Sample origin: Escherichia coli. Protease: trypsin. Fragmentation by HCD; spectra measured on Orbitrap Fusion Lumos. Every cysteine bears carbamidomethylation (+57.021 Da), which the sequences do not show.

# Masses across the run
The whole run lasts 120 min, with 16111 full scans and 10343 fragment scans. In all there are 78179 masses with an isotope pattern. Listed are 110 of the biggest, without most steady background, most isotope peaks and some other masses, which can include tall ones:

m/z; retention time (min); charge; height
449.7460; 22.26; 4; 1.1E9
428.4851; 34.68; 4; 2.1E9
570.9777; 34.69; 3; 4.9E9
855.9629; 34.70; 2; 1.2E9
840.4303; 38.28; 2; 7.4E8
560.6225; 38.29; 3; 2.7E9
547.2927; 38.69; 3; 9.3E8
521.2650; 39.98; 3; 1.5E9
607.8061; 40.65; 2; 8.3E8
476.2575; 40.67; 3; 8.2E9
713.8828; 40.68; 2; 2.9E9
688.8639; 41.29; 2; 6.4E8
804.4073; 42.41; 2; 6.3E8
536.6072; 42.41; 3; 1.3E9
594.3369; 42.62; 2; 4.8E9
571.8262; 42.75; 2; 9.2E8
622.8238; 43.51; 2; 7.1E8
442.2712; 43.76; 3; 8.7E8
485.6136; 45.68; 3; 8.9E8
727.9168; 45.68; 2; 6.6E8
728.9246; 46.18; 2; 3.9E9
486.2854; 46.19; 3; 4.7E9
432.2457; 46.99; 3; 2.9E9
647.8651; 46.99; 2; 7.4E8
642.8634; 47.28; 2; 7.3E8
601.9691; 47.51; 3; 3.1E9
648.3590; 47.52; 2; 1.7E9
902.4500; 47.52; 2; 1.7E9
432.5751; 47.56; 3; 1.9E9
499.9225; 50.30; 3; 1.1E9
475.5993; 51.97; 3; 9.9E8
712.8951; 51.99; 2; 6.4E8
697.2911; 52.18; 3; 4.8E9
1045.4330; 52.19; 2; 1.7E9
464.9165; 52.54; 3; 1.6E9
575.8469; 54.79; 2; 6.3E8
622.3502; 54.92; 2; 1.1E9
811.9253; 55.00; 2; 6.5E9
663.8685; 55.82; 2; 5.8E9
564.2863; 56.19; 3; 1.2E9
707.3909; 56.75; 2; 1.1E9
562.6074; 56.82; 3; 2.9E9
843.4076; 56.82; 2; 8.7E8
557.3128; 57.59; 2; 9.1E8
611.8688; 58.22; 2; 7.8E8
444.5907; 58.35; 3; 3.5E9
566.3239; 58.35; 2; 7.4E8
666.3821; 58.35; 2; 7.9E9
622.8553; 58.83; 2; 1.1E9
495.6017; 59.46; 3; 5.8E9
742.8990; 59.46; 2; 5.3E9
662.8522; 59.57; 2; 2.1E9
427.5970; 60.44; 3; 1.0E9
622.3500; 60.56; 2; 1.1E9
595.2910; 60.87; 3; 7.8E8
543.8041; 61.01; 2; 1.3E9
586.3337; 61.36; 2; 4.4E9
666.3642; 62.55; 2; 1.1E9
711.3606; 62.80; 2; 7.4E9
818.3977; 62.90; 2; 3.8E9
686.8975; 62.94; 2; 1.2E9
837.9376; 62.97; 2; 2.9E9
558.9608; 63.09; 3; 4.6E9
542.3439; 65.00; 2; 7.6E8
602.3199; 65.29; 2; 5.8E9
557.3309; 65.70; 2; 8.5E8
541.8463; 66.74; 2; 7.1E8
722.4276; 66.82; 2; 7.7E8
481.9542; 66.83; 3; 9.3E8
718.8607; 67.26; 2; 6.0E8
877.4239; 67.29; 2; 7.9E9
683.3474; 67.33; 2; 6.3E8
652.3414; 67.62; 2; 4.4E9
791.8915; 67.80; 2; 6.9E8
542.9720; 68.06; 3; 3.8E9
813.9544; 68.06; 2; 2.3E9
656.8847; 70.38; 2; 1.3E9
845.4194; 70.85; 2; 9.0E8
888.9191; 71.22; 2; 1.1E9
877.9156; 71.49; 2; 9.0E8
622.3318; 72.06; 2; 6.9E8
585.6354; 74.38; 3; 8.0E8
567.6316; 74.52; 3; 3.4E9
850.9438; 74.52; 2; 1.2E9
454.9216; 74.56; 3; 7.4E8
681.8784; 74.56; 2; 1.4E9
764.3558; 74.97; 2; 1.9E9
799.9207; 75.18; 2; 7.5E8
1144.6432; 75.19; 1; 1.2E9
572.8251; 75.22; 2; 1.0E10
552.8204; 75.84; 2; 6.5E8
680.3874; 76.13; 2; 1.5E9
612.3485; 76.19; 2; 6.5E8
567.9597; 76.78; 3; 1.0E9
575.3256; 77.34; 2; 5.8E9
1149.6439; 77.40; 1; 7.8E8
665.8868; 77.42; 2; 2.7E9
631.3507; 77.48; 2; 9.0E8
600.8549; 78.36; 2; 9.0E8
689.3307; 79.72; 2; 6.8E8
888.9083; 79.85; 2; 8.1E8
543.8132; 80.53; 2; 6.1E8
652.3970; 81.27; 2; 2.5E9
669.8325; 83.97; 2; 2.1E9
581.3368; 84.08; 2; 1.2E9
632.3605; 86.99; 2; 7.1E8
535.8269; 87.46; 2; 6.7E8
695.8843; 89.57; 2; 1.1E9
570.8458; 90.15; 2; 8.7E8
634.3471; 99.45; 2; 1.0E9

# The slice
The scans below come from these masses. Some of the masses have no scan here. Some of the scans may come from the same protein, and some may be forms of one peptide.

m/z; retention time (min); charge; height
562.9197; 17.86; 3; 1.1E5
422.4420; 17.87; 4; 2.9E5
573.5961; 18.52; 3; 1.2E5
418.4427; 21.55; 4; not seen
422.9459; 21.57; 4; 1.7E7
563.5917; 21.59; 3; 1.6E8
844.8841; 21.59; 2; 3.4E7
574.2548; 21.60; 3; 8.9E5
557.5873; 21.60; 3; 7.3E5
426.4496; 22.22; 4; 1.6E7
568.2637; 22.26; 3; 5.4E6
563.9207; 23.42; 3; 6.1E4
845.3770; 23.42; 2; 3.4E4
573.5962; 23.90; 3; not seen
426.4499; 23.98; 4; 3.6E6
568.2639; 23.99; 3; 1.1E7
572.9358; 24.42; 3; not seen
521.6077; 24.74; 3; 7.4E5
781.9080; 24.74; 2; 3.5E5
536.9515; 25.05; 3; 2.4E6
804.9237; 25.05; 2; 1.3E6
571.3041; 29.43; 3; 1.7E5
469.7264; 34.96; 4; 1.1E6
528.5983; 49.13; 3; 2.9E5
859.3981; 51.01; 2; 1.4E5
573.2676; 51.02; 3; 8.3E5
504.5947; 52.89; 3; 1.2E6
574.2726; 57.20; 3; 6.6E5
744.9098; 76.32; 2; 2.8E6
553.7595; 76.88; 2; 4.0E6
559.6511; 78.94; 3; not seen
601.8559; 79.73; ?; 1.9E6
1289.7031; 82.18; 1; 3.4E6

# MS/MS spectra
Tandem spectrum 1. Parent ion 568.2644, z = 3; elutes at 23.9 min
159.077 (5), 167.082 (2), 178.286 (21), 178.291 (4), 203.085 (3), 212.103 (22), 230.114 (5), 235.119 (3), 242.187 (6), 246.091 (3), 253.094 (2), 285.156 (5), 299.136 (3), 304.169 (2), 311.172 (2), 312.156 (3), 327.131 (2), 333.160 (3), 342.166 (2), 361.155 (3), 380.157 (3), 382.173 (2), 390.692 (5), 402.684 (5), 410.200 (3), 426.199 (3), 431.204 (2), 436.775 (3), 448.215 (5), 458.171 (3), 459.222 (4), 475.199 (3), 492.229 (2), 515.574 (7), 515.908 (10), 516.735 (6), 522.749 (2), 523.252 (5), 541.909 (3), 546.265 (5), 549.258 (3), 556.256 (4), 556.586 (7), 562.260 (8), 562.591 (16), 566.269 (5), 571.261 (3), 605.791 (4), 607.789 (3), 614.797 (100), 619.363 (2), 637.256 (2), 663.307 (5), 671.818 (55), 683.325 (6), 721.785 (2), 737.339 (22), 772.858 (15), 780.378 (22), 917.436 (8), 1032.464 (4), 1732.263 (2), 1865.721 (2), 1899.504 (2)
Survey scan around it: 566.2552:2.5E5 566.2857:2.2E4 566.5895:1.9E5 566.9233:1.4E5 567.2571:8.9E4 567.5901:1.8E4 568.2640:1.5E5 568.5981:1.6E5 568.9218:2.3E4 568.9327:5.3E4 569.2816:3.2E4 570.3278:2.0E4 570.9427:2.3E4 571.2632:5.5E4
Call: GTAMNPVDHPHGGGE[Methyl]GR (confidence 0.80)
Identified fragments: 614.797 [y12^2], 671.818 [y13^2], 737.339 [y14^2], 780.378 [y8], 212.103 [b3-H2O], 562.591 [p-NH3^3], 772.858 [y15^2], 515.908 [y15^3 M+1], 917.436 [y9], 562.260 [p-H2O^3], 515.574 [y15^3], 683.325 [y7], 516.735 [y10^2], 390.692 [y8^2], 230.114 [b3], 159.077 [b2], 566.269 [y11^2], 663.307 [y13-NH3^2], 546.265 [y6], 459.222 [y9^2], 605.791 [y12-H2O^2], 1032.464 [y10], 246.091 [internal-MN], 458.171 [b5-NH3], 475.199 [b5], 333.160 [y7-H2O^2], 361.155 [b4], 312.156 [internal-PVD], 203.085 [internal-AM], 549.258 [y16^3], 235.119 [internal-HP], 426.199 [internal-NPVD], 253.094 [internal-DH], 342.166 [y7^2], 311.172 [internal-NPV]

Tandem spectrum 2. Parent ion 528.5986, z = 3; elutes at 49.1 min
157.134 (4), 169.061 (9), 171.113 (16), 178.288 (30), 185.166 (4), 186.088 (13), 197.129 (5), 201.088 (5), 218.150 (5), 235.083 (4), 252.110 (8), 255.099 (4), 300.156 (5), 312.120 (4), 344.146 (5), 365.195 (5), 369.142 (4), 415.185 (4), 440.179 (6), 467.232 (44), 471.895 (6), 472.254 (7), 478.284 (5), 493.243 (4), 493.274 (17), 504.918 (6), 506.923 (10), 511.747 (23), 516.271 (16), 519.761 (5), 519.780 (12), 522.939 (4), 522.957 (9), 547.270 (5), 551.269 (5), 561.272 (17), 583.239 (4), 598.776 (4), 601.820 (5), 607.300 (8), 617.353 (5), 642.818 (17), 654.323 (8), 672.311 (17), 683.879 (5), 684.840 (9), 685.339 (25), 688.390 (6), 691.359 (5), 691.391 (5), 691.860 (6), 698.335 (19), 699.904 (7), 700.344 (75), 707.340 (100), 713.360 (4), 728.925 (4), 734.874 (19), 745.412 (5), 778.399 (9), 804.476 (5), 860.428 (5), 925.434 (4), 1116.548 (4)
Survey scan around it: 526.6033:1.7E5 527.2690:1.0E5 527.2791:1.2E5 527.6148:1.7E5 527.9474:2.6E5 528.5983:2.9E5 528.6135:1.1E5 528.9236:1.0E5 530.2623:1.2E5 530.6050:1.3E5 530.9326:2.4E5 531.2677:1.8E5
Call: AVEALDHCVE[Methyl]EVAK (confidence 0.20); or AVEALDHCVEE[Methyl]VAK (confidence 0.20)
These differ only in where the modification sits.
Identified fragments under the best match: 707.340 [y12^2], 698.335 [y12-H2O^2], 642.818 [y11^2], 171.113 [b2], 607.300 [y10^2], 471.895 [y12^3], 504.918 [y13^3], 688.390 [y6], 218.150 [y2], 300.156 [b3], 493.243 [y8^2]

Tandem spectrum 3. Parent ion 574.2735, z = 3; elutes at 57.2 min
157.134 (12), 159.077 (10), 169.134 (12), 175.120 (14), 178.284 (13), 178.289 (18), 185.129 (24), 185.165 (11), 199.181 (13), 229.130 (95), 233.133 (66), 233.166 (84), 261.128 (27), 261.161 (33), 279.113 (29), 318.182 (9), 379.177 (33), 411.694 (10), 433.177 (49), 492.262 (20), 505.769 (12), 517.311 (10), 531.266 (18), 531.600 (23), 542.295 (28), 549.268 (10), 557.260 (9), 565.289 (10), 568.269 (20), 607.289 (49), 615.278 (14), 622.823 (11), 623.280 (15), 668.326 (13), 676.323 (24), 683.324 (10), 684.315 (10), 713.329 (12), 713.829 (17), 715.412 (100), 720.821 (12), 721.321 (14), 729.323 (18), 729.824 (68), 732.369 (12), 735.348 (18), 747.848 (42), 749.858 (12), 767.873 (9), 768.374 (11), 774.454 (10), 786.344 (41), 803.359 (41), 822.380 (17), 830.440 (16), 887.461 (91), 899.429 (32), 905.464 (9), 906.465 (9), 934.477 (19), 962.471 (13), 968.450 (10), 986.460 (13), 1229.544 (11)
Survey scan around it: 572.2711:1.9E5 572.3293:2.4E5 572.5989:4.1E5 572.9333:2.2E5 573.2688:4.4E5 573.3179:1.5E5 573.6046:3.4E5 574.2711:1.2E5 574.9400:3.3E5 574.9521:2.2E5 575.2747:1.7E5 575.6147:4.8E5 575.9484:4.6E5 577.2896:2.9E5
Call: DAADHIYLSQDLGM[Oxidation]R (confidence 0.99)
Identified fragments: 607.289 [y5], 433.177 [internal-DLGM[Oxidation]], 786.344 [b7], 379.177 [y3], 899.429 [b8], 568.269 [p-H2O^3], 492.262 [y4], 735.348 [y6], 822.380 [y7], 623.280 [b6], 175.120 [y1], 615.278 [b11^2], 986.460 [b9], 1229.544 [b11], 768.374 [y13^2 M+1], 159.077 [a2], 968.450 [b9-H2O], 411.694 [y7^2], 767.873 [y13^2]

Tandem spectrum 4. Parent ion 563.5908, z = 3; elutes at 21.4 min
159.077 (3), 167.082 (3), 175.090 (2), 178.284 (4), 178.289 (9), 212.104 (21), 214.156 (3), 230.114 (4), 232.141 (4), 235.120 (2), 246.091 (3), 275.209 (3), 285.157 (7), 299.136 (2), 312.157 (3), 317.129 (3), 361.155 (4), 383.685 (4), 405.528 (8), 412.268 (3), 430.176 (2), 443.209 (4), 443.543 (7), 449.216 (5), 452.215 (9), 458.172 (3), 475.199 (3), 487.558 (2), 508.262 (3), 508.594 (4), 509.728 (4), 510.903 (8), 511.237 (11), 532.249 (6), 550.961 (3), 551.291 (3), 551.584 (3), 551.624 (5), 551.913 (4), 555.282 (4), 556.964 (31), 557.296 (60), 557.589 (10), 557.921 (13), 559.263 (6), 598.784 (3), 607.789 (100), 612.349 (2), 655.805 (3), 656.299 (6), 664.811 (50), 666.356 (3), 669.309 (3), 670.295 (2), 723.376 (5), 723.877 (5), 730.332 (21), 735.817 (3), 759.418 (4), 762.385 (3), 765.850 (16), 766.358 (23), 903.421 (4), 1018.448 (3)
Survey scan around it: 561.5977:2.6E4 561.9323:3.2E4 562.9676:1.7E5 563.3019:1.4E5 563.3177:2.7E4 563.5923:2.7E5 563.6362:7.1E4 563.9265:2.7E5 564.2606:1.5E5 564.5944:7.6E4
Call: GTAMNPVDHPHGGGEGR (confidence 0.99)
Identified fragments: 607.789 [y12^2], 664.811 [y13^2], 766.358 [y8], 212.104 [b3-H2O], 730.332 [y14^2], 765.850 [y15^2], 557.921 [p-NH3^3], 511.237 [y15^3 M+1], 557.589 [p-H2O^3], 452.215 [y9^2], 510.903 [y15^3], 656.299 [y13-NH3^2], 532.249 [y6], 559.263 [y11^2], 449.216 [internal-PVDH], 232.141 [y2], 443.209 [y9-H2O^2], 903.421 [y9], 509.728 [y10^2], 383.685 [y8^2], 361.155 [b4], 230.114 [b3], 159.077 [b2], 669.309 [y7], 475.199 [b5], 598.784 [y12-H2O^2], 458.172 [b5-NH3], 1018.448 [y10], 317.129 [internal-AMN], 246.091 [internal-MN], 655.805 [y13-H2O^2], 312.157 [internal-PVD], 235.120 [internal-HP]

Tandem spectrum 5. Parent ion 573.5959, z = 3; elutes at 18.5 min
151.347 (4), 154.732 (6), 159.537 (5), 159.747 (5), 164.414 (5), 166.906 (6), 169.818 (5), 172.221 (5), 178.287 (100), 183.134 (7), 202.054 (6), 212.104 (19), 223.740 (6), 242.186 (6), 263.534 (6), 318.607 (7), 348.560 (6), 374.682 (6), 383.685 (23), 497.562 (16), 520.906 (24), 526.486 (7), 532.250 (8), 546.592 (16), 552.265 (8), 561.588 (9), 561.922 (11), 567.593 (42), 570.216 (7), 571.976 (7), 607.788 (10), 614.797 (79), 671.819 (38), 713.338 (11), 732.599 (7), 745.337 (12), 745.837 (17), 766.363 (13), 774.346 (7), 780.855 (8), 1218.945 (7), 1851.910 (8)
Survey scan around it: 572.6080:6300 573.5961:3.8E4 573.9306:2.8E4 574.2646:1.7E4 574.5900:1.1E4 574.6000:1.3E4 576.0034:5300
Call: unknown

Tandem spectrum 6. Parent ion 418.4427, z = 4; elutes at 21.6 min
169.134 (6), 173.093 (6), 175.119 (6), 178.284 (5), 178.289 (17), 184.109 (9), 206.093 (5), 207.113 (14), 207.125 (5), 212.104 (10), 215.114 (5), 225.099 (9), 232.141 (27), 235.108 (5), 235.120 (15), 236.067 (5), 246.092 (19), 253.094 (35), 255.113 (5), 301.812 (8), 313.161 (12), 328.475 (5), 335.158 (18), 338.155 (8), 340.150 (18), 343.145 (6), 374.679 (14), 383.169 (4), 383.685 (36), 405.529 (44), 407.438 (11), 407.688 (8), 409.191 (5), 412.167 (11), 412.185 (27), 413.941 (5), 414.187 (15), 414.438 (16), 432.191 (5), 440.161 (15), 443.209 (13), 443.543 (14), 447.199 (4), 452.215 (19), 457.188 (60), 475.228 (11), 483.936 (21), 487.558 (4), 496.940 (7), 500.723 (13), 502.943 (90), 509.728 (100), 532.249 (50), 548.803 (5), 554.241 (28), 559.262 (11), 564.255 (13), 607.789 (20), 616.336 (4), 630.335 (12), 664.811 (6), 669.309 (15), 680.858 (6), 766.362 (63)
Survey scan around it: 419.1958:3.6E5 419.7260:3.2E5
Compared with scan 4, this peptide measures about 18.01 Da lighter. Recurring here: scan 4's y7, y8, y8^2, y9^2, y10^2, y11^2, y12^2 and y13^2. Shifted by that mass: scan 4's b3 to 212.104, b4 to 343.145, b5 to 457.188.
Call: GT[Dehydrated]AMNPVDHPHGGGEGR (confidence 0.85)
Identified fragments: 509.728 [y10^2], 766.362 [y8], 457.188 [b5], 532.249 [y6], 405.529 [y12^3], 383.685 [y8^2], 253.094 [internal-DH], 554.241 [b6], 232.141 [y2], 607.789 [y12^2], 452.215 [y9^2], 246.092 [internal-MN], 340.150 [y10^3], 335.158 [y7^2], 414.438 [p-NH3^4 M+1], 235.120 [internal-HP], 414.187 [p-NH3^4], 669.309 [y7], 440.161 [b5-NH3], 374.679 [y8-H2O^2], 443.543 [y13^3], 500.723 [y10-H2O^2], 443.209 [y9-H2O^2], 559.262 [y11^2], 475.228 [y5], 212.104 [b3], 225.099 [internal-DH-CO], 184.109 [a3], 301.812 [y9^3], 343.145 [b4], 664.811 [y13^2], 175.119 [y1], 413.941 [p-H2O^4], 207.125 [internal-HP-CO], 215.114 [y2-NH3]

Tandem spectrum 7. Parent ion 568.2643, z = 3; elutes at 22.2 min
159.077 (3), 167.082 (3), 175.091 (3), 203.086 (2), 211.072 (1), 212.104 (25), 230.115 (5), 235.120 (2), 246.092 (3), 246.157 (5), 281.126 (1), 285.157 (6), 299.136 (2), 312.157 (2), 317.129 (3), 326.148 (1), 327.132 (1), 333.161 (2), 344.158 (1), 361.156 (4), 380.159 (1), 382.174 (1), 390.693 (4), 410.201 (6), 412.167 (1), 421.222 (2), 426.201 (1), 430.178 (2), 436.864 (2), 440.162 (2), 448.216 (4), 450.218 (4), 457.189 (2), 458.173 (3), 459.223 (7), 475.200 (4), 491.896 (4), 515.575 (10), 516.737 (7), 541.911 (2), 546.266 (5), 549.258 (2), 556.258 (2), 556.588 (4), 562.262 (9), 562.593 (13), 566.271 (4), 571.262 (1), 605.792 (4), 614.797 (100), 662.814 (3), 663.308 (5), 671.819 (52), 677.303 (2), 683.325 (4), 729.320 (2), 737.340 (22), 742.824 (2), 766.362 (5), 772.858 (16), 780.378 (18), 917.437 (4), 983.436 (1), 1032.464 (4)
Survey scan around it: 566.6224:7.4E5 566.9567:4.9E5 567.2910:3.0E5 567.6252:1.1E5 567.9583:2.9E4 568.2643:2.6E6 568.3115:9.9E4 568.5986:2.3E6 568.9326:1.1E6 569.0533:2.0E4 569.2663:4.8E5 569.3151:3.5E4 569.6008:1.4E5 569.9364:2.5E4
Compared with scan 4, the neutral mass is about 14.02 Da heavier. The peaks in common include that scan's b2, b3, b4 and b5. Moved by the same mass, divided by the ion's charge: that scan's y2 to 246.157, y6 to 546.266, y7 to 683.325, y8 to 780.378, y8^2 to 390.693.
Call: GTAMNPVDHPHGGGEGR[Methyl] (confidence 0.60); or GTAMNPVDHPHGGGE[Methyl]GR (confidence 0.30)
These differ only in where the modification sits.
Identified fragments under the best match: 614.797 [y12^2], 671.819 [y13^2], 212.104 [b3-H2O], 737.340 [y14^2], 780.378 [y8], 772.858 [y15^2], 562.593 [p-NH3^3], 515.575 [y15^3], 562.262 [p-H2O^3], 516.737 [y10^2], 459.223 [y9^2], 663.308 [y13-NH3^2], 246.157 [y2], 230.115 [b3], 546.266 [y6], 917.437 [y9], 390.693 [y8^2], 1032.464 [y10], 566.271 [y11^2], 491.896 [y14^3], 475.200 [b5], 683.325 [y7], 605.792 [y12-H2O^2], 450.218 [y9-H2O^2], 361.156 [b4], 159.077 [b2], 246.092 [internal-MN], 458.173 [b5-NH3], 662.814 [y13-H2O^2], 317.129 [internal-AMN], 175.091 [internal-AM-CO], 203.086 [internal-AM], 235.120 [internal-HP], 457.189 [b5-H2O], 549.258 [y16^3], 312.157 [internal-PVD], 729.320 [b15^2], 333.161 [y7-H2O^2], 426.201 [internal-NPVD]

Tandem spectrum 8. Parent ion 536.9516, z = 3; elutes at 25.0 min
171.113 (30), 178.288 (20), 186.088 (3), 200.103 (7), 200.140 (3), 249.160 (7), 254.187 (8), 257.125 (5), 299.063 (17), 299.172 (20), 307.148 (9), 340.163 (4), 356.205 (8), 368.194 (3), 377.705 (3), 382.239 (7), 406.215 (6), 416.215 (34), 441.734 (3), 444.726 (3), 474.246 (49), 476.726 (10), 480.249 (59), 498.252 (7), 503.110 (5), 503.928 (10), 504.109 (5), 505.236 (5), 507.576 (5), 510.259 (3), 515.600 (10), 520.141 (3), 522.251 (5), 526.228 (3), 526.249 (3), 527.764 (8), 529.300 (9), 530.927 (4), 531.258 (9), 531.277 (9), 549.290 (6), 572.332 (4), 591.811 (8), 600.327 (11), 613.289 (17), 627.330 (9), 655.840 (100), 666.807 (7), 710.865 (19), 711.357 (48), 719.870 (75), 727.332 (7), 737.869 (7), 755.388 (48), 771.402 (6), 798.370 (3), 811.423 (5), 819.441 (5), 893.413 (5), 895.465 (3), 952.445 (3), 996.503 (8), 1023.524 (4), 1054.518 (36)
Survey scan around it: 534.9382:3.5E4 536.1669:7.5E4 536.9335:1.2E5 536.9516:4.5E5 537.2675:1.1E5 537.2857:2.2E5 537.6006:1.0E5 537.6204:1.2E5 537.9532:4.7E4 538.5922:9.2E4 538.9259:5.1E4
Call: VAQGAKPGEGGQLPGDK (confidence 0.99)
Identified fragments: 655.840 [y14^2], 719.870 [y15^2], 480.249 [y15^3], 711.357 [y15-NH3^2], 755.388 [y16^2], 1054.518 [y11], 416.215 [y4], 171.113 [b2], 299.172 [b3], 710.865 [y15-H2O^2], 503.928 [y16^3], 627.330 [y13^2], 531.277 [p-NH3^3], 529.300 [y5], 527.764 [y11^2], 591.811 [y12^2], 200.103 [internal-AQ], 771.402 [y8], 257.125 [internal-AQG], 186.088 [internal-QG], 200.140 [internal-AK], 895.465 [b10], 526.228 [internal-PGEGGQ]
Probably co-isolated: RAGAPFGPGANPM[Oxidation]HGR/3 at m/z 536.93, with 356.205 [b4], 600.327 [b6], 613.289 [y5], 727.332 [y6], 798.370 [y7], 811.423 [b9], 952.445 [y9], 996.503 [b11]

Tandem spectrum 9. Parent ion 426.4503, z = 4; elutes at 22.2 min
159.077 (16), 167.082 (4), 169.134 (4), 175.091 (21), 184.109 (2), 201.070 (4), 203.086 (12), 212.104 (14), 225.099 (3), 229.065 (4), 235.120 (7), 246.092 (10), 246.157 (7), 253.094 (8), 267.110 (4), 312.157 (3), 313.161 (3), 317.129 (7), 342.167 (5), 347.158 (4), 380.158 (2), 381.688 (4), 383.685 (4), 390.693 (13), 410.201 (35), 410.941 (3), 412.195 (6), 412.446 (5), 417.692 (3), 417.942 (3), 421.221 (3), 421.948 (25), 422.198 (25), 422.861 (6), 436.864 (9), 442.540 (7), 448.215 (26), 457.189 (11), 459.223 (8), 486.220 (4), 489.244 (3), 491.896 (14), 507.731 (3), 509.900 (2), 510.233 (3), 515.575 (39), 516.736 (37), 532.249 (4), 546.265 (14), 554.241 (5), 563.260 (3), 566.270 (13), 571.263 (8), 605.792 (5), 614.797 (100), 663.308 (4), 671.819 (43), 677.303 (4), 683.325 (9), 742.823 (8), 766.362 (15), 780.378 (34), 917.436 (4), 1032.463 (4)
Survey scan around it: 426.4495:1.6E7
Call: GTAMNPVDHPHGGGE[Methyl]GR (confidence 0.45); or GTAMNPVDHPHGGGEGR[Methyl] (confidence 0.40)
These differ only in where the modification sits.
Identified fragments under the best match: 614.797 [y12^2], 671.819 [y13^2], 515.575 [y15^3], 516.736 [y10^2], 410.201 [y12^3], 780.378 [y8], 448.215 [y13^3], 421.948 [p-H2O^4], 422.198 [p-NH3^4], 175.091 [internal-AM-CO], 159.077 [b2], 546.265 [y6], 491.896 [y14^3], 212.104 [b3-H2O], 390.693 [y8^2], 566.270 [y11^2], 203.086 [internal-AM], 457.189 [b5-H2O], 246.092 [internal-MN], 683.325 [y7], 459.223 [y9^2], 253.094 [internal-DH], 235.120 [internal-HP], 317.129 [internal-AMN], 412.195 [y16^4], 605.792 [y12-H2O^2], 412.446 [y16^4 M+1], 342.167 [y7^2], 554.241 [b6-H2O], 1032.463 [y10], 663.308 [y13-NH3^2], 381.688 [y8-H2O^2], 917.436 [y9], 507.731 [y10-H2O^2], 489.244 [y5], 312.157 [internal-PVD], 225.099 [internal-DH-CO]

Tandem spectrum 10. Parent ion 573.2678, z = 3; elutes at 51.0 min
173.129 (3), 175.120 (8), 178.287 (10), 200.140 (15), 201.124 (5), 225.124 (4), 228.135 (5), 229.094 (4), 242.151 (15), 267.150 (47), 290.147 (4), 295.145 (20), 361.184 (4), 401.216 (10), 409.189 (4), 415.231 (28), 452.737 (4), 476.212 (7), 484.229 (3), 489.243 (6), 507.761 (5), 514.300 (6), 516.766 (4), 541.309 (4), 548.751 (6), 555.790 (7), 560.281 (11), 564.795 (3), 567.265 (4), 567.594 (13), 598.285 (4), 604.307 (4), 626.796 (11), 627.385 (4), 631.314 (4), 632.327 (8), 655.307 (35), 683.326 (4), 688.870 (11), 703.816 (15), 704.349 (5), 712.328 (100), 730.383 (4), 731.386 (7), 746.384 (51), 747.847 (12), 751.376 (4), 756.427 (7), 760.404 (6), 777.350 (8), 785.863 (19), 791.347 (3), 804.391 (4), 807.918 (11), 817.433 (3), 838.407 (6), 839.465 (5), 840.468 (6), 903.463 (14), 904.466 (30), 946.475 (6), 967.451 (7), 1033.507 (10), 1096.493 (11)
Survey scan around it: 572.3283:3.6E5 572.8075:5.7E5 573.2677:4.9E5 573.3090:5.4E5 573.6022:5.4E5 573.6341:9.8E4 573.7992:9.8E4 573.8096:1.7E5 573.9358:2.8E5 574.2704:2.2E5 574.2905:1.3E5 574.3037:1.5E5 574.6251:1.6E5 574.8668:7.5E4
Call: FFNGGVEESFKGEDR (confidence 0.99)
Identified fragments: 712.328 [y13^2], 267.150 [a2], 655.307 [y12^2], 295.145 [b2], 785.863 [y14^2], 703.816 [y13-NH3^2], 567.594 [p-NH3^3], 626.796 [y11^2], 1096.493 [y9], 175.120 [y1], 777.350 [y14-NH3^2], 967.451 [y8], 476.212 [y4], 838.407 [y7], 548.751 [y9^2], 229.094 [internal-NGG], 290.147 [y2], 567.265 [p-H2O^3], 409.189 [b3], 604.307 [y5], 598.285 [y10^2], 751.376 [y6], 484.229 [y8^2]

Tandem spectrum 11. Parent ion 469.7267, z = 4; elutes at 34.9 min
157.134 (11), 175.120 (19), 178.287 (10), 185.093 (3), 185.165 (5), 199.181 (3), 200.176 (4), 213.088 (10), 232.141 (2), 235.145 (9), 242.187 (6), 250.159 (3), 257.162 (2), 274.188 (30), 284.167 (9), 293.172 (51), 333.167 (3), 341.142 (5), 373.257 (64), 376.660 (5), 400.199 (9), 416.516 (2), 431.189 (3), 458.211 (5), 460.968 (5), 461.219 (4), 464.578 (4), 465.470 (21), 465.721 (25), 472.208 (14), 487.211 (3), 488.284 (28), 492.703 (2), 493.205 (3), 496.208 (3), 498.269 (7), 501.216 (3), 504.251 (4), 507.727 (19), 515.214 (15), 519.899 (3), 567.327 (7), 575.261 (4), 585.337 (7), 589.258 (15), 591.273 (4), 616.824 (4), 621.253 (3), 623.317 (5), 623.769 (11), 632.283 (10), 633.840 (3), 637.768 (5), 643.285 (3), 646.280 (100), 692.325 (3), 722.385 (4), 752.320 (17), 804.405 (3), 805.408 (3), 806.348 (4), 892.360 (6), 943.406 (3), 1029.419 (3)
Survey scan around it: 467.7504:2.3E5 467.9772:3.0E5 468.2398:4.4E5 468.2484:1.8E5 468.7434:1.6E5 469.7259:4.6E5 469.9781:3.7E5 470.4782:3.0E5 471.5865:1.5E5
Call: YVHGGEYHAYNPDVVR (confidence 0.99)
Identified fragments: 646.280 [b11^2], 373.257 [y3], 293.172 [y5^2], 274.188 [y2], 488.284 [y4], 465.721 [p-NH3^4 M+1], 465.470 [p-NH3^4], 507.727 [b9^2], 175.120 [y1], 752.320 [b13^2], 589.258 [b10^2], 472.208 [b8^2], 213.088 [internal-PD], 284.167 [y5-H2O^2], 400.199 [b3], 235.145 [a2], 585.337 [y5], 567.327 [y5-H2O], 637.768 [b11-NH3^2], 806.348 [b7], 643.285 [b6], 431.189 [b11^3], 943.406 [b8], 185.093 [internal-PD-CO], 257.162 [y2-NH3]

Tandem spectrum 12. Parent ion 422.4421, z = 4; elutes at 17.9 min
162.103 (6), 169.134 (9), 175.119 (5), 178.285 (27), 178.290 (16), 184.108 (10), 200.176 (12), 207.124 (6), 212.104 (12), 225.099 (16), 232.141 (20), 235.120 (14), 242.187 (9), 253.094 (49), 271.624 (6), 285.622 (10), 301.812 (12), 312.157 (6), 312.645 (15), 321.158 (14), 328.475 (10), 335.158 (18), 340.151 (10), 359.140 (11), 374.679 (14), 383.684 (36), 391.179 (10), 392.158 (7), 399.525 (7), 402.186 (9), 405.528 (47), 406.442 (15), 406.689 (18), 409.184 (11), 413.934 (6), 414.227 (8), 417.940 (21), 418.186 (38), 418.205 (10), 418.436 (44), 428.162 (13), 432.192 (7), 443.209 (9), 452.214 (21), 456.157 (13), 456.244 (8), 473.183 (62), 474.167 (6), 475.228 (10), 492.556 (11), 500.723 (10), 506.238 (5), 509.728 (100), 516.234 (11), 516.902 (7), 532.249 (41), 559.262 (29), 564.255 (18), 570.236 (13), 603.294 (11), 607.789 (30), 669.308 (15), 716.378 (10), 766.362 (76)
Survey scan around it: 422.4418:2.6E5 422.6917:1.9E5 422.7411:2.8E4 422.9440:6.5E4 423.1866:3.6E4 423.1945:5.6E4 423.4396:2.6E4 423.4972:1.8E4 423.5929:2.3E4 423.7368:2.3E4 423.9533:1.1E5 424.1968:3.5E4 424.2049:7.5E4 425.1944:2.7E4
Compared with scan 6, the neutral mass is about 16.00 Da heavier. Recurring here: scan 6's y8, y8^2, y9^2, y9^3, y10^3, y11^2, y12^2 and y12^3. Moved by the same mass: scan 6's b4 to 359.140, b5 to 473.183, b6 to 570.236.
Call: GT[Dehydrated]AM[Oxidation]NPVDHPHGGGEGR (confidence 0.85)
Identified fragments: 509.728 [b10^2], 766.362 [y8], 473.183 [b5], 253.094 [internal-DH], 405.528 [y12^3], 418.436 [p-NH3^4 M+1], 532.249 [y6], 418.186 [p-NH3^4], 383.684 [y8^2], 607.789 [y12^2], 559.262 [y11^2], 452.214 [y9^2], 417.940 [p-H2O^4], 232.141 [y2], 406.689 [p-CH4SO^4 M+1], 335.158 [y7^2], 225.099 [internal-DH-CO], 669.308 [b7], 406.442 [p-CH4SO^4], 374.679 [y8-H2O^2], 235.120 [internal-HP], 570.236 [b6], 456.157 [b5-NH3], 212.104 [b3], 301.812 [y9^3], 492.556 [y14^3], 359.140 [b4], 409.184 [b5-CH4SO], 516.234 [y15^3], 500.723 [b10-H2O^2], 418.205 [y4], 475.228 [y5], 340.151 [y10^3], 184.108 [a3], 443.209 [y9-H2O^2], 312.157 [internal-PVD], 207.124 [internal-HP-CO], 175.119 [y1], 506.238 [b6-CH4SO]

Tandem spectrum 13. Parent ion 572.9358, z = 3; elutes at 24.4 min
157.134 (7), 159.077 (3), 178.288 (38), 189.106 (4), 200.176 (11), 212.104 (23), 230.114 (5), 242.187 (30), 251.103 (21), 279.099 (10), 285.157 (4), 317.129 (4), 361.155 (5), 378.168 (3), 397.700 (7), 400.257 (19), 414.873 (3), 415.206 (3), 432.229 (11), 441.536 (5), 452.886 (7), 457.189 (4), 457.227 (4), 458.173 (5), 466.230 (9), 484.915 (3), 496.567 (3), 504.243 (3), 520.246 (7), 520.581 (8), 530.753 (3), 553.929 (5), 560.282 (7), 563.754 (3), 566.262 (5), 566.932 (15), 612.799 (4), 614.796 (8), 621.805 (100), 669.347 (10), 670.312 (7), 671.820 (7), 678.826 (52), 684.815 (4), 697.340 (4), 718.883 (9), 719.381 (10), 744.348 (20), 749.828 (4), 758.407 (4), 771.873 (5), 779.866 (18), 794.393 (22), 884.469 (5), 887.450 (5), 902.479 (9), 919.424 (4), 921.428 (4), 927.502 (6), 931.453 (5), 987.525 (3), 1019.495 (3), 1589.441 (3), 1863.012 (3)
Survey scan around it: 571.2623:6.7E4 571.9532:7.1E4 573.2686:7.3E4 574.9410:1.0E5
Against scan 4, the neutral mass is about 28.04 Da heavier. Shared peaks include that scan's b2, b3 and b4. Shifted by that mass, divided by the ion's charge: that scan's y6 to 560.282, y7 to 697.340, y8 to 794.393, y8^2 to 397.700, y9 to 931.453.
Call: GTAMNPVDHPHGGGE[Methyl]GR[Methyl] (confidence 0.75)
Identified fragments: 621.805 [y12^2], 678.826 [y13^2], 212.104 [b3-H2O], 794.393 [y8], 744.348 [y14^2], 779.866 [y15^2], 566.932 [p-H2O^3], 466.230 [y9^2], 520.581 [y15^3 M+1], 560.282 [y6], 397.700 [y8^2], 520.246 [y15^3], 670.312 [y13-NH3^2], 361.155 [b4], 230.114 [b3], 458.173 [b5-NH3], 931.453 [y9], 553.929 [y16^3], 697.340 [y7], 457.227 [y9-H2O^2], 457.189 [b5-H2O], 317.129 [internal-AMN], 612.799 [y12-H2O^2], 159.077 [b2], 496.567 [y14^3]

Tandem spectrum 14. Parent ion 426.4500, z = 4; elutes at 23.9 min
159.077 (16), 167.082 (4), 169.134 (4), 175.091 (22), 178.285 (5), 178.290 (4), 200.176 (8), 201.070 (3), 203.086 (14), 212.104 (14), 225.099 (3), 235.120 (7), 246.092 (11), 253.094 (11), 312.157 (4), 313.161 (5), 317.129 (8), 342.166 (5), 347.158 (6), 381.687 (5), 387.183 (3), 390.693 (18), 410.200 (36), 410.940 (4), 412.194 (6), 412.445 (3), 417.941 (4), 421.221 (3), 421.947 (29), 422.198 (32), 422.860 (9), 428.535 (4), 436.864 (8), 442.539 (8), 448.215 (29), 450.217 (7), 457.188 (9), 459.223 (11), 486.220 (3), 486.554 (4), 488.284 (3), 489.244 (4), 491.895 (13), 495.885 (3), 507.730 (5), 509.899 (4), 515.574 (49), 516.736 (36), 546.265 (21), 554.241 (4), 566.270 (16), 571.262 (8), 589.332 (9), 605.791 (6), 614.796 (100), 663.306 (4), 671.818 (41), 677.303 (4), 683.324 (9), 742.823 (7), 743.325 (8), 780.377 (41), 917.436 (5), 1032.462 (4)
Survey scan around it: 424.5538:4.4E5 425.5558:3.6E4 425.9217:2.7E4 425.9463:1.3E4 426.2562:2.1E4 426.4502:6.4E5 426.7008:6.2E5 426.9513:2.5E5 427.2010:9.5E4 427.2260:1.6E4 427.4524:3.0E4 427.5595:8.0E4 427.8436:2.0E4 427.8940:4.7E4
Compared with scan 4, the neutral mass is about 14.02 Da heavier. The peaks in common include scan 4's b2. Shifted by that mass, divided by the ion's charge: scan 4's y6 to 546.265, y7 to 683.324, y8 to 780.377, y8^2 to 390.693, y9 to 917.436.
Call: GTAMNPVDHPHGGGE[Methyl]GR (confidence 0.80)
Identified fragments: 614.796 [y12^2], 515.574 [y15^3], 671.818 [y13^2], 780.377 [y8], 516.736 [y10^2], 410.200 [y12^3], 422.198 [p-H2O^4 M+1], 448.215 [y13^3], 421.947 [p-H2O^4], 175.091 [internal-AM-CO], 546.265 [y6], 390.693 [y8^2], 566.270 [y11^2], 159.077 [b2], 212.104 [b3-H2O], 203.086 [internal-AM], 491.895 [y14^3], 253.094 [internal-DH], 246.092 [internal-MN], 459.223 [y9^2], 457.188 [b5-H2O], 683.324 [y7], 317.129 [internal-AMN], 450.217 [y9-H2O^2], 235.120 [internal-HP], 605.791 [y12-H2O^2], 412.194 [y16^4], 917.436 [y9], 342.166 [y7^2], 507.730 [y10-H2O^2], 381.687 [y8-H2O^2], 663.306 [y13-NH3^2], 554.241 [b6-H2O], 489.244 [y5], 1032.462 [y10], 312.157 [internal-PVD], 225.099 [internal-DH-CO], 412.445 [y16^4 M+1]

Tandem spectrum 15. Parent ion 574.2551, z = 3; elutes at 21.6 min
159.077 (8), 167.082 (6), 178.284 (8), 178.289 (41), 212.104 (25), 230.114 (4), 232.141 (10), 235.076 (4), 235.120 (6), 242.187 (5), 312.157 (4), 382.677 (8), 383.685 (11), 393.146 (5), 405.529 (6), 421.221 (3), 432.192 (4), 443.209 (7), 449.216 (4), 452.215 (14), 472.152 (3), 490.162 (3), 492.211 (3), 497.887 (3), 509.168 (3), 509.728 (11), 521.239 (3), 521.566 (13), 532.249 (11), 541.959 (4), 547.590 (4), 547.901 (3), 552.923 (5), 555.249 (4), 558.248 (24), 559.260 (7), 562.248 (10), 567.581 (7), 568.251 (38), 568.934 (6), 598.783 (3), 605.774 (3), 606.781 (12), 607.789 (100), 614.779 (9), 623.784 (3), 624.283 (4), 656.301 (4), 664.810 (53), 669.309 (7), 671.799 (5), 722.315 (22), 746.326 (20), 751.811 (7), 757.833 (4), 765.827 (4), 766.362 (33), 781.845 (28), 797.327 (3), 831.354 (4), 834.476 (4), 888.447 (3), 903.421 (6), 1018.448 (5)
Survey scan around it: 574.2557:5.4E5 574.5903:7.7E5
Against scan 4, this peptide measures about 31.99 Da heavier. Recurring here: scan 4's y8^2, y9, y9^2, y10, y10^2, y11^2, y12^2 and y13^2. Moved by the same mass, divided by the ion's charge: that scan's b4 to 393.146, y14^2 to 746.326, y15^2 to 781.845, y15^3 to 521.566.
Call: GTAM[Dioxidation]NPVDHPHGGGEGR (confidence 0.90)
Identified fragments: 607.789 [y12^2], 664.810 [y13^2], 568.251 [p-H2O^3], 766.362 [y8], 781.845 [y15^2], 212.104 [b3-H2O], 746.326 [y14^2], 452.215 [y9^2], 521.566 [y15^3], 509.728 [y10^2], 532.249 [y6], 383.685 [y8^2], 232.141 [y2], 159.077 [b2], 559.260 [y11^2], 443.209 [y9-H2O^2], 669.309 [y7], 903.421 [y9], 235.120 [internal-HP], 1018.448 [y10], 393.146 [b4], 312.157 [internal-PVD], 656.301 [y13-NH3^2], 555.249 [y16^3], 449.216 [internal-PVDH], 230.114 [b3], 235.076 [internal-AM[Dioxidation]], 497.887 [y14^3], 490.162 [b5-NH3], 598.783 [y12-H2O^2]

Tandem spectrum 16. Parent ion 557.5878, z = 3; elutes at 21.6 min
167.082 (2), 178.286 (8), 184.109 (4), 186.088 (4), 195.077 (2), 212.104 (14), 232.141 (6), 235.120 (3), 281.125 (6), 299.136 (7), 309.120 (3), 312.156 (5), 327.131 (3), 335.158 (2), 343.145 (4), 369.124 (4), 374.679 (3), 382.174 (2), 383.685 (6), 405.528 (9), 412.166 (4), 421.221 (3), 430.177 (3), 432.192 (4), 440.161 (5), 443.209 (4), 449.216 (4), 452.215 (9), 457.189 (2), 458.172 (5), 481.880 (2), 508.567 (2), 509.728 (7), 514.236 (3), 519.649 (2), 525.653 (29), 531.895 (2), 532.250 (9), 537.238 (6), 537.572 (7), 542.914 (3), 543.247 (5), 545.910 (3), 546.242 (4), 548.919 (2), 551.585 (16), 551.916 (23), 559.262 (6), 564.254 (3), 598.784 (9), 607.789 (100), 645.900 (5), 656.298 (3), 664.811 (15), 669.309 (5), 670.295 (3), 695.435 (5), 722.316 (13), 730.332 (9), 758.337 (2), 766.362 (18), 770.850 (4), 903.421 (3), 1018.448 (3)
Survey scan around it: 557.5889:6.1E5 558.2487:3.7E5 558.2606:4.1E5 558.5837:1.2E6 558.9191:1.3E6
Same neutral mass as scan 6, in a different charge state and at about the same time. Recurring here: that scan's y7^2, y8, y8^2, y9^2, y10^2, y11^2, y12^2 and y13^2.
Call: GT[Dehydrated]AMNPVDHPHGGGEGR (confidence 0.85)
Identified fragments: 607.789 [y12^2], 551.916 [p-NH3^3], 766.362 [y8], 551.585 [p-H2O^3], 664.811 [y13^2], 212.104 [b3], 452.215 [y9^2], 730.332 [y14^2], 598.784 [y12-H2O^2], 532.250 [y6], 509.728 [y10^2], 232.141 [y2], 383.685 [y8^2], 559.262 [y11^2], 440.161 [b5-NH3], 669.309 [y7], 312.156 [internal-PVD], 449.216 [internal-PVDH], 184.109 [a3], 343.145 [b4], 443.209 [y9-H2O^2], 514.236 [y6-H2O], 656.298 [y13-NH3^2], 374.679 [y8-H2O^2], 1018.448 [y10], 903.421 [y9], 235.120 [internal-HP], 457.189 [b5], 335.158 [y7^2]

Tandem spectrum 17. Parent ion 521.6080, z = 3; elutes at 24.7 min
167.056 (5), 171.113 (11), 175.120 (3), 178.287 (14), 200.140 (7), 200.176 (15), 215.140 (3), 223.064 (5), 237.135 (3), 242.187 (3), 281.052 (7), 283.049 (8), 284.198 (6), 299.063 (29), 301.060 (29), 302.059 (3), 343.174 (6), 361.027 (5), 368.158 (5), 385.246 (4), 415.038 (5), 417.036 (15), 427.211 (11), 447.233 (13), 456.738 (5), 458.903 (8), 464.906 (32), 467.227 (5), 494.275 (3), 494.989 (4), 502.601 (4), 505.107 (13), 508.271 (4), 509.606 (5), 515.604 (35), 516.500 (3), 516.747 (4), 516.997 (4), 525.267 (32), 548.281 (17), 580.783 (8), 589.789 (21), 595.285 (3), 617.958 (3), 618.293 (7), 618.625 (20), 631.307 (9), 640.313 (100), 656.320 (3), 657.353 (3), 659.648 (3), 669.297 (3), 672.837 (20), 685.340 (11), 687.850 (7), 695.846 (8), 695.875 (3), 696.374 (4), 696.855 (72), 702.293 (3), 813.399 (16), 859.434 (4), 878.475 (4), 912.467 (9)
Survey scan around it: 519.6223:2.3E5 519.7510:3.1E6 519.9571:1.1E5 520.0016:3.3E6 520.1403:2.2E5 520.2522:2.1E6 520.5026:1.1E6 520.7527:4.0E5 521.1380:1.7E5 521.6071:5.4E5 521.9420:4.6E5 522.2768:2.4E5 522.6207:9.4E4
Call: GLITEHVQHTGSQR (confidence 0.99)
Identified fragments: 640.313 [y11^2], 696.855 [y12^2], 515.604 [p-H2O^3], 464.906 [y12^3], 525.267 [y9^2], 589.789 [y10^2], 548.281 [y5], 813.399 [y7], 447.233 [y4], 171.113 [b2], 685.340 [y6], 427.211 [y11^3], 631.307 [y11-H2O^2], 912.467 [y8], 580.783 [y10-H2O^2], 687.850 [y12-H2O^2], 343.174 [y6^2], 284.198 [b3], 456.738 [y8^2], 467.227 [internal-TEHV], 368.158 [internal-TEH], 502.601 [y13^3], 878.475 [b8], 385.246 [b4], 508.271 [b9^2], 237.135 [internal-HV], 175.120 [y1], 215.140 [internal-IT]

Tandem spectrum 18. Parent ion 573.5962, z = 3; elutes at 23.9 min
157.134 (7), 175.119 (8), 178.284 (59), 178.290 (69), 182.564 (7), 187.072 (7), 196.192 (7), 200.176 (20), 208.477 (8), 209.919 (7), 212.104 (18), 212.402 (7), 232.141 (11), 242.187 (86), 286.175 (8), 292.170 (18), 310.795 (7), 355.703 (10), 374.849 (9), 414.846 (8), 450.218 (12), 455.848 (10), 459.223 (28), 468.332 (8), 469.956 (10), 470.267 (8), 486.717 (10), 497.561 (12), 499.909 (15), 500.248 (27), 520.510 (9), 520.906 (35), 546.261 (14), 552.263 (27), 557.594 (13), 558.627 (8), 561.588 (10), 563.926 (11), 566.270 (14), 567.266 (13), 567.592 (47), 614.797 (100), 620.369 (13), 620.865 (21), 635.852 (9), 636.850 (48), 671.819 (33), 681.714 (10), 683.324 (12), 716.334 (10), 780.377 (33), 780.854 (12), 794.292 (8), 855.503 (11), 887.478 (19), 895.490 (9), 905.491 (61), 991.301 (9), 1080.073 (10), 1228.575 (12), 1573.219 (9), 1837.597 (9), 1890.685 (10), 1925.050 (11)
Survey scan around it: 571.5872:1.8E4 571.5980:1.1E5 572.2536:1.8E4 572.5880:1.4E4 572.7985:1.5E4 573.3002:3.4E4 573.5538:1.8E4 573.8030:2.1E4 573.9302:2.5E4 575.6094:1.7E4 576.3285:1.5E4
Compared with scan 4, this peptide measures about 30.02 Da heavier. Shared peaks include scan 4's y2. Moved by the same mass, divided by the ion's charge: that scan's y15^2 to 780.854, y15^3 to 520.906.
Call: GTAM[Oxidation]NPVDHPHGGGE[Methyl]GR (confidence 0.85)
Identified fragments: 614.797 [y12^2], 567.592 [p-H2O^3], 520.906 [y15^3], 780.377 [y8], 671.819 [y13^2], 459.223 [y9^2], 552.263 [p-CH4SO^3], 212.104 [b3-H2O], 546.261 [y6], 566.270 [y11^2], 780.854 [y15^2], 683.324 [y7], 1228.575 [y12], 450.218 [y9-H2O^2], 232.141 [y2], 175.119 [y1]

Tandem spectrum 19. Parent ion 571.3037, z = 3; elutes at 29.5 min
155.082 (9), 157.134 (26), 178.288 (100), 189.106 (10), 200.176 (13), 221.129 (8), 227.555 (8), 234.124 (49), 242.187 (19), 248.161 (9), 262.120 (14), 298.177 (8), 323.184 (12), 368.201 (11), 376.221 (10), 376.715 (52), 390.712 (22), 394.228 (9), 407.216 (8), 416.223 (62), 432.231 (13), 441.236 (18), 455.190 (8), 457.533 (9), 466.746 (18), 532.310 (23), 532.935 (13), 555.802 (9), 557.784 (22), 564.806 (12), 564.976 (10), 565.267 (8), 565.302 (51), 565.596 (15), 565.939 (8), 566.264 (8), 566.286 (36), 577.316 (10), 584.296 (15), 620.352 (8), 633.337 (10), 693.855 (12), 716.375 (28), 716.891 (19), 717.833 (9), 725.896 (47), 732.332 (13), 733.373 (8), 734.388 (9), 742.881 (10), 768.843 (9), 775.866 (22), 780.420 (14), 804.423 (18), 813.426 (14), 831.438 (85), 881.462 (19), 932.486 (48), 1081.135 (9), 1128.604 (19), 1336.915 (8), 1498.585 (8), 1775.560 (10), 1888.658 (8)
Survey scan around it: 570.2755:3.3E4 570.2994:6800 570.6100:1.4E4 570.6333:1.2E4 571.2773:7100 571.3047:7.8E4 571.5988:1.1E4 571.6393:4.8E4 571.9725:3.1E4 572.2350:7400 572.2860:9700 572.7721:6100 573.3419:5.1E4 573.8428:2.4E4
Call: NFGKHPVTPW[Oxidation]GVQTK (confidence 0.90)
Identified fragments: 831.438 [y7], 416.223 [y7^2], 565.302 [p-H2O^3], 234.124 [a2], 932.486 [y8], 725.896 [y13^2], 566.286 [b5-H2O], 716.375 [y6-H2O], 532.310 [y5], 390.712 [b7^2], 881.462 [b8], 1128.604 [y10], 716.891 [y13-H2O^2], 441.236 [b8^2], 466.746 [y8^2], 584.296 [b5], 813.426 [y7-H2O], 780.420 [b7], 262.120 [b2], 432.231 [b8-H2O^2], 323.184 [internal-GKH], 564.806 [y10^2], 376.221 [y3], 633.337 [y11^2], 555.802 [y10-H2O^2], 734.388 [y6], 248.161 [y2], 298.177 [internal-PVT], 407.216 [y7-H2O^2]

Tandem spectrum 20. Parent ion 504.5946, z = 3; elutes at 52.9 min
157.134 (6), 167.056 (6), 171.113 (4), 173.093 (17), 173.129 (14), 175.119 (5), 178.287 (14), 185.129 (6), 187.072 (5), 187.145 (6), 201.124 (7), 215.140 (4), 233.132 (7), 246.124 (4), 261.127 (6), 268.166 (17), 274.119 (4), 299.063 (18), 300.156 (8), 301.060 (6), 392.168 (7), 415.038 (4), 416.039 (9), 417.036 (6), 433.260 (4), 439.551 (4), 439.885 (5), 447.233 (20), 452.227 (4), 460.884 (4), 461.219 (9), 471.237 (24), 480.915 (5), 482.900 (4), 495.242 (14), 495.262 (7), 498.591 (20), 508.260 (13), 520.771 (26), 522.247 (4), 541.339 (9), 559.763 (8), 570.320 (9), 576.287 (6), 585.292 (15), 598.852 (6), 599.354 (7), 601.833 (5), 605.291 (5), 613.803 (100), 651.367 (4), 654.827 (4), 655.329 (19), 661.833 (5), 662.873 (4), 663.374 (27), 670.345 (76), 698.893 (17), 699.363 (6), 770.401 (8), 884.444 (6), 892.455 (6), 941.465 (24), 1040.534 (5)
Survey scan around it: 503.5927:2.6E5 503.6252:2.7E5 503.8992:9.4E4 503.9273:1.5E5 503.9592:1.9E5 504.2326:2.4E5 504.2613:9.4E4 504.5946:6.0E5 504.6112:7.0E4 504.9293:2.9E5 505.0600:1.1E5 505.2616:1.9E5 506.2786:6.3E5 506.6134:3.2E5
Call: ATLGEVGNAEHMLR[Methyl] (confidence 0.55); or ATLGEVGNAE[Methyl]HMLR (confidence 0.10)
These differ only in where the modification sits.
Identified fragments under the best match: 613.803 [y11^2], 670.345 [y12^2], 520.771 [y9^2], 471.237 [y8^2], 941.465 [y8], 447.233 [y12^3], 498.591 [p-H2O^3], 173.093 [b2], 268.166 [b3-H2O], 585.292 [y10^2], 570.320 [y4], 300.156 [internal-LGE], 770.401 [y6], 699.363 [y5], 187.145 [internal-TL-CO], 576.287 [y10-H2O^2], 884.444 [y7], 605.291 [y11-NH3^2], 1040.534 [y9], 187.072 [internal-GE], 661.833 [y12-NH3^2], 480.915 [y13^3], 433.260 [y3], 215.140 [internal-TL], 171.113 [internal-LG]

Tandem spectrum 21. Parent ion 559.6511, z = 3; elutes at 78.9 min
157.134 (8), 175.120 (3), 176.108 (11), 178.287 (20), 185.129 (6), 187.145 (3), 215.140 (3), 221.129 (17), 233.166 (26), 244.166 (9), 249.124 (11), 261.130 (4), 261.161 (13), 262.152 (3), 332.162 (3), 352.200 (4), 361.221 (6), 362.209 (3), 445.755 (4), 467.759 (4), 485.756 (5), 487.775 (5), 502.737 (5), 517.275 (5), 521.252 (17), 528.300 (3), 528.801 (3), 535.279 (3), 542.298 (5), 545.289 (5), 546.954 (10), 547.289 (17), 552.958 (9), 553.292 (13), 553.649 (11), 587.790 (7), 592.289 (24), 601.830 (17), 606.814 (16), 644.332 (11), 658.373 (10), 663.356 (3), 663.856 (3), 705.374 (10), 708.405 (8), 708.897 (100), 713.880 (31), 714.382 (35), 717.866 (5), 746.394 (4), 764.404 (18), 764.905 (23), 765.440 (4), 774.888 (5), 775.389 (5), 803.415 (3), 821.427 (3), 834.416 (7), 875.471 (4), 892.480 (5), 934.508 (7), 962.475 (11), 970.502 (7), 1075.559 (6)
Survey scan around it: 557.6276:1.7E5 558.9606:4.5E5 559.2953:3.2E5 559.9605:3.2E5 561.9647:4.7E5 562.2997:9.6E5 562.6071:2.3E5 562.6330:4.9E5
Call: FITIIN[Deamidated]NTLSDIRR (confidence 0.95)
Identified fragments: 708.897 [y12^2], 233.166 [a2], 601.830 [y10^2], 261.161 [b2], 553.649 [p-H2O^3], 658.373 [y11^2], 487.775 [y8^2], 545.289 [y9^2], 765.440 [y13^2], 362.209 [b3], 175.120 [y1]

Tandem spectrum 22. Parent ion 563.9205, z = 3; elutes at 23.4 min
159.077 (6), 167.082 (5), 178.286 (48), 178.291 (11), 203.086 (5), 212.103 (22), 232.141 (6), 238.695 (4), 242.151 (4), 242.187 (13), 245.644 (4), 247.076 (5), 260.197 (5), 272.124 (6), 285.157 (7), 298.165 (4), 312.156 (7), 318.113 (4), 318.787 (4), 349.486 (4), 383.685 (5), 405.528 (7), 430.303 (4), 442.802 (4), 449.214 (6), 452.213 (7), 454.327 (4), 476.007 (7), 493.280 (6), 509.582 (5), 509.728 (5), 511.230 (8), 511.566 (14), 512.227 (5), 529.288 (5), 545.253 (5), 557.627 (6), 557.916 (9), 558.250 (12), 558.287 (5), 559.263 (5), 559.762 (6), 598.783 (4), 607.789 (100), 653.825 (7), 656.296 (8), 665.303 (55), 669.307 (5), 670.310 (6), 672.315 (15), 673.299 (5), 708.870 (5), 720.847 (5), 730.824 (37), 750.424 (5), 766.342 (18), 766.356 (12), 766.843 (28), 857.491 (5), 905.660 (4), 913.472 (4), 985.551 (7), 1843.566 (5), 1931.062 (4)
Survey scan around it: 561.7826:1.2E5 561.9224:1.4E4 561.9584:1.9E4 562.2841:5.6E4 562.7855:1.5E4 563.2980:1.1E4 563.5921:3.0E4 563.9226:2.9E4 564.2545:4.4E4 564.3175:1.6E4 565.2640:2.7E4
Relative to scan 4, the neutral mass is about 0.99 Da heavier. Shared peaks include that scan's y2, y7, y8, y8^2, y9^2, y10^2, y11^2 and y12^2. Moved by the same mass, divided by the ion's charge: scan 4's y13^2 to 665.303, y14^2 to 730.824, y15^2 to 766.342.
Call: GTAMN[Deamidated]PVDHPHGGGEGR (confidence 0.99)
Identified fragments: 607.789 [y12^2], 665.303 [y13^2], 730.824 [y14^2], 766.843 [y15^2 M+1], 212.103 [b3-H2O], 766.342 [y15^2], 766.356 [y8], 558.250 [p-NH3^3], 557.916 [p-H2O^3], 511.230 [b10^2], 656.296 [y13-H2O^2], 452.213 [y9^2], 312.156 [internal-N[Deamidated]PV], 232.141 [y2], 159.077 [b2], 559.762 [y11^2 M+1], 449.214 [internal-PVDH], 509.728 [y10^2], 669.307 [y7], 383.685 [y8^2], 559.263 [y11^2], 203.086 [internal-AM], 247.076 [internal-MN[Deamidated]], 318.113 [internal-AMN[Deamidated]], 598.783 [y12-H2O^2]

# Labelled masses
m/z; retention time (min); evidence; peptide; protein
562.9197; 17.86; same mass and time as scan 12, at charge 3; GT[Dehydrated]AM[Oxidation]NPVDHPHGGGEGR; rplB
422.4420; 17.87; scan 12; GT[Dehydrated]AM[Oxidation]NPVDHPHGGGEGR; rplB
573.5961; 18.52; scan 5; not assigned; -
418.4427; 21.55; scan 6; GT[Dehydrated]AMNPVDHPHGGGEGR; rplB
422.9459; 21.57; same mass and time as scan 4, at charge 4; GTAMNPVDHPHGGGEGR; rplB
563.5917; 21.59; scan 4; GTAMNPVDHPHGGGEGR; rplB
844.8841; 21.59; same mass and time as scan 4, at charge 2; GTAMNPVDHPHGGGEGR; rplB
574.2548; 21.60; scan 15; GTAM[Dioxidation]NPVDHPHGGGEGR; rplB
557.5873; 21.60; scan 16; GT[Dehydrated]AMNPVDHPHGGGEGR; rplB
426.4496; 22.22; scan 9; GTAMNPVDHPHGGGE[Methyl]GR (site uncertain); rplB
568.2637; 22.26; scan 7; GTAMNPVDHPHGGGEGR[Methyl] (site uncertain); rplB
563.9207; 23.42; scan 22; GTAMN[Deamidated]PVDHPHGGGEGR; rplB
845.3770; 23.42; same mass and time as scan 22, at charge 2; GTAMN[Deamidated]PVDHPHGGGEGR; rplB
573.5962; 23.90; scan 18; GTAM[Oxidation]NPVDHPHGGGE[Methyl]GR; rplB
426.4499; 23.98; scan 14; GTAMNPVDHPHGGGE[Methyl]GR (uncertain); rplB, if the peptide is right
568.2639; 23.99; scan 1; GTAMNPVDHPHGGGE[Methyl]GR (uncertain); rplB, if the peptide is right
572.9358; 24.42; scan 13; GTAMNPVDHPHGGGE[Methyl]GR[Methyl] (uncertain); rplB, if the peptide is right
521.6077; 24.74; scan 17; GLITEHVQHTGSQR; gltB
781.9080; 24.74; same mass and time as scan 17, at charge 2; GLITEHVQHTGSQR; gltB
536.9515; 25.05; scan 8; VAQGAKPGEGGQLPGDK; gltB
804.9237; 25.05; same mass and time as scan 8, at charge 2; VAQGAKPGEGGQLPGDK; gltB
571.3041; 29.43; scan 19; NFGKHPVTPW[Oxidation]GVQTK; rplB
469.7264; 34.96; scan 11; YVHGGEYHAYNPDVVR; gltB
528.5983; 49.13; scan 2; AVEALDHCVE[Methyl]EVAK (only a guess); gpmI, if the peptide is right
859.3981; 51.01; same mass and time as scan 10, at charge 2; FFNGGVEESFKGEDR; gpmI
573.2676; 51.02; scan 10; FFNGGVEESFKGEDR; gpmI
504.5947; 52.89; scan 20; ATLGEVGNAEHMLR[Methyl] (uncertain); rplB, if the peptide is right
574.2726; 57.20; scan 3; DAADHIYLSQDLGM[Oxidation]R; yihX
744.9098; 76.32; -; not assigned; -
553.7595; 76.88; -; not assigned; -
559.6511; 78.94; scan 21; FITIIN[Deamidated]NTLSDIRR; aceF
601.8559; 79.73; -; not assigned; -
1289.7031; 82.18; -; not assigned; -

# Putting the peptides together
- Scans 4, 6, 7, 9, 12, 15, 16, 18, 19 and 22: 2 peptides of Large ribosomal subunit protein uL2 (rplB, P60424). These scans cover residues 222-253 of its 273 residues. Scans 1, 13, 14 and 20 may belong here too.
- Scans 8, 11 and 17: 3 peptides of Glutamate synthase [NADPH] large chain (gltB, P09831). These scans cover residues 786-801, 932-948 and 1429-1442 of its 1486 residues.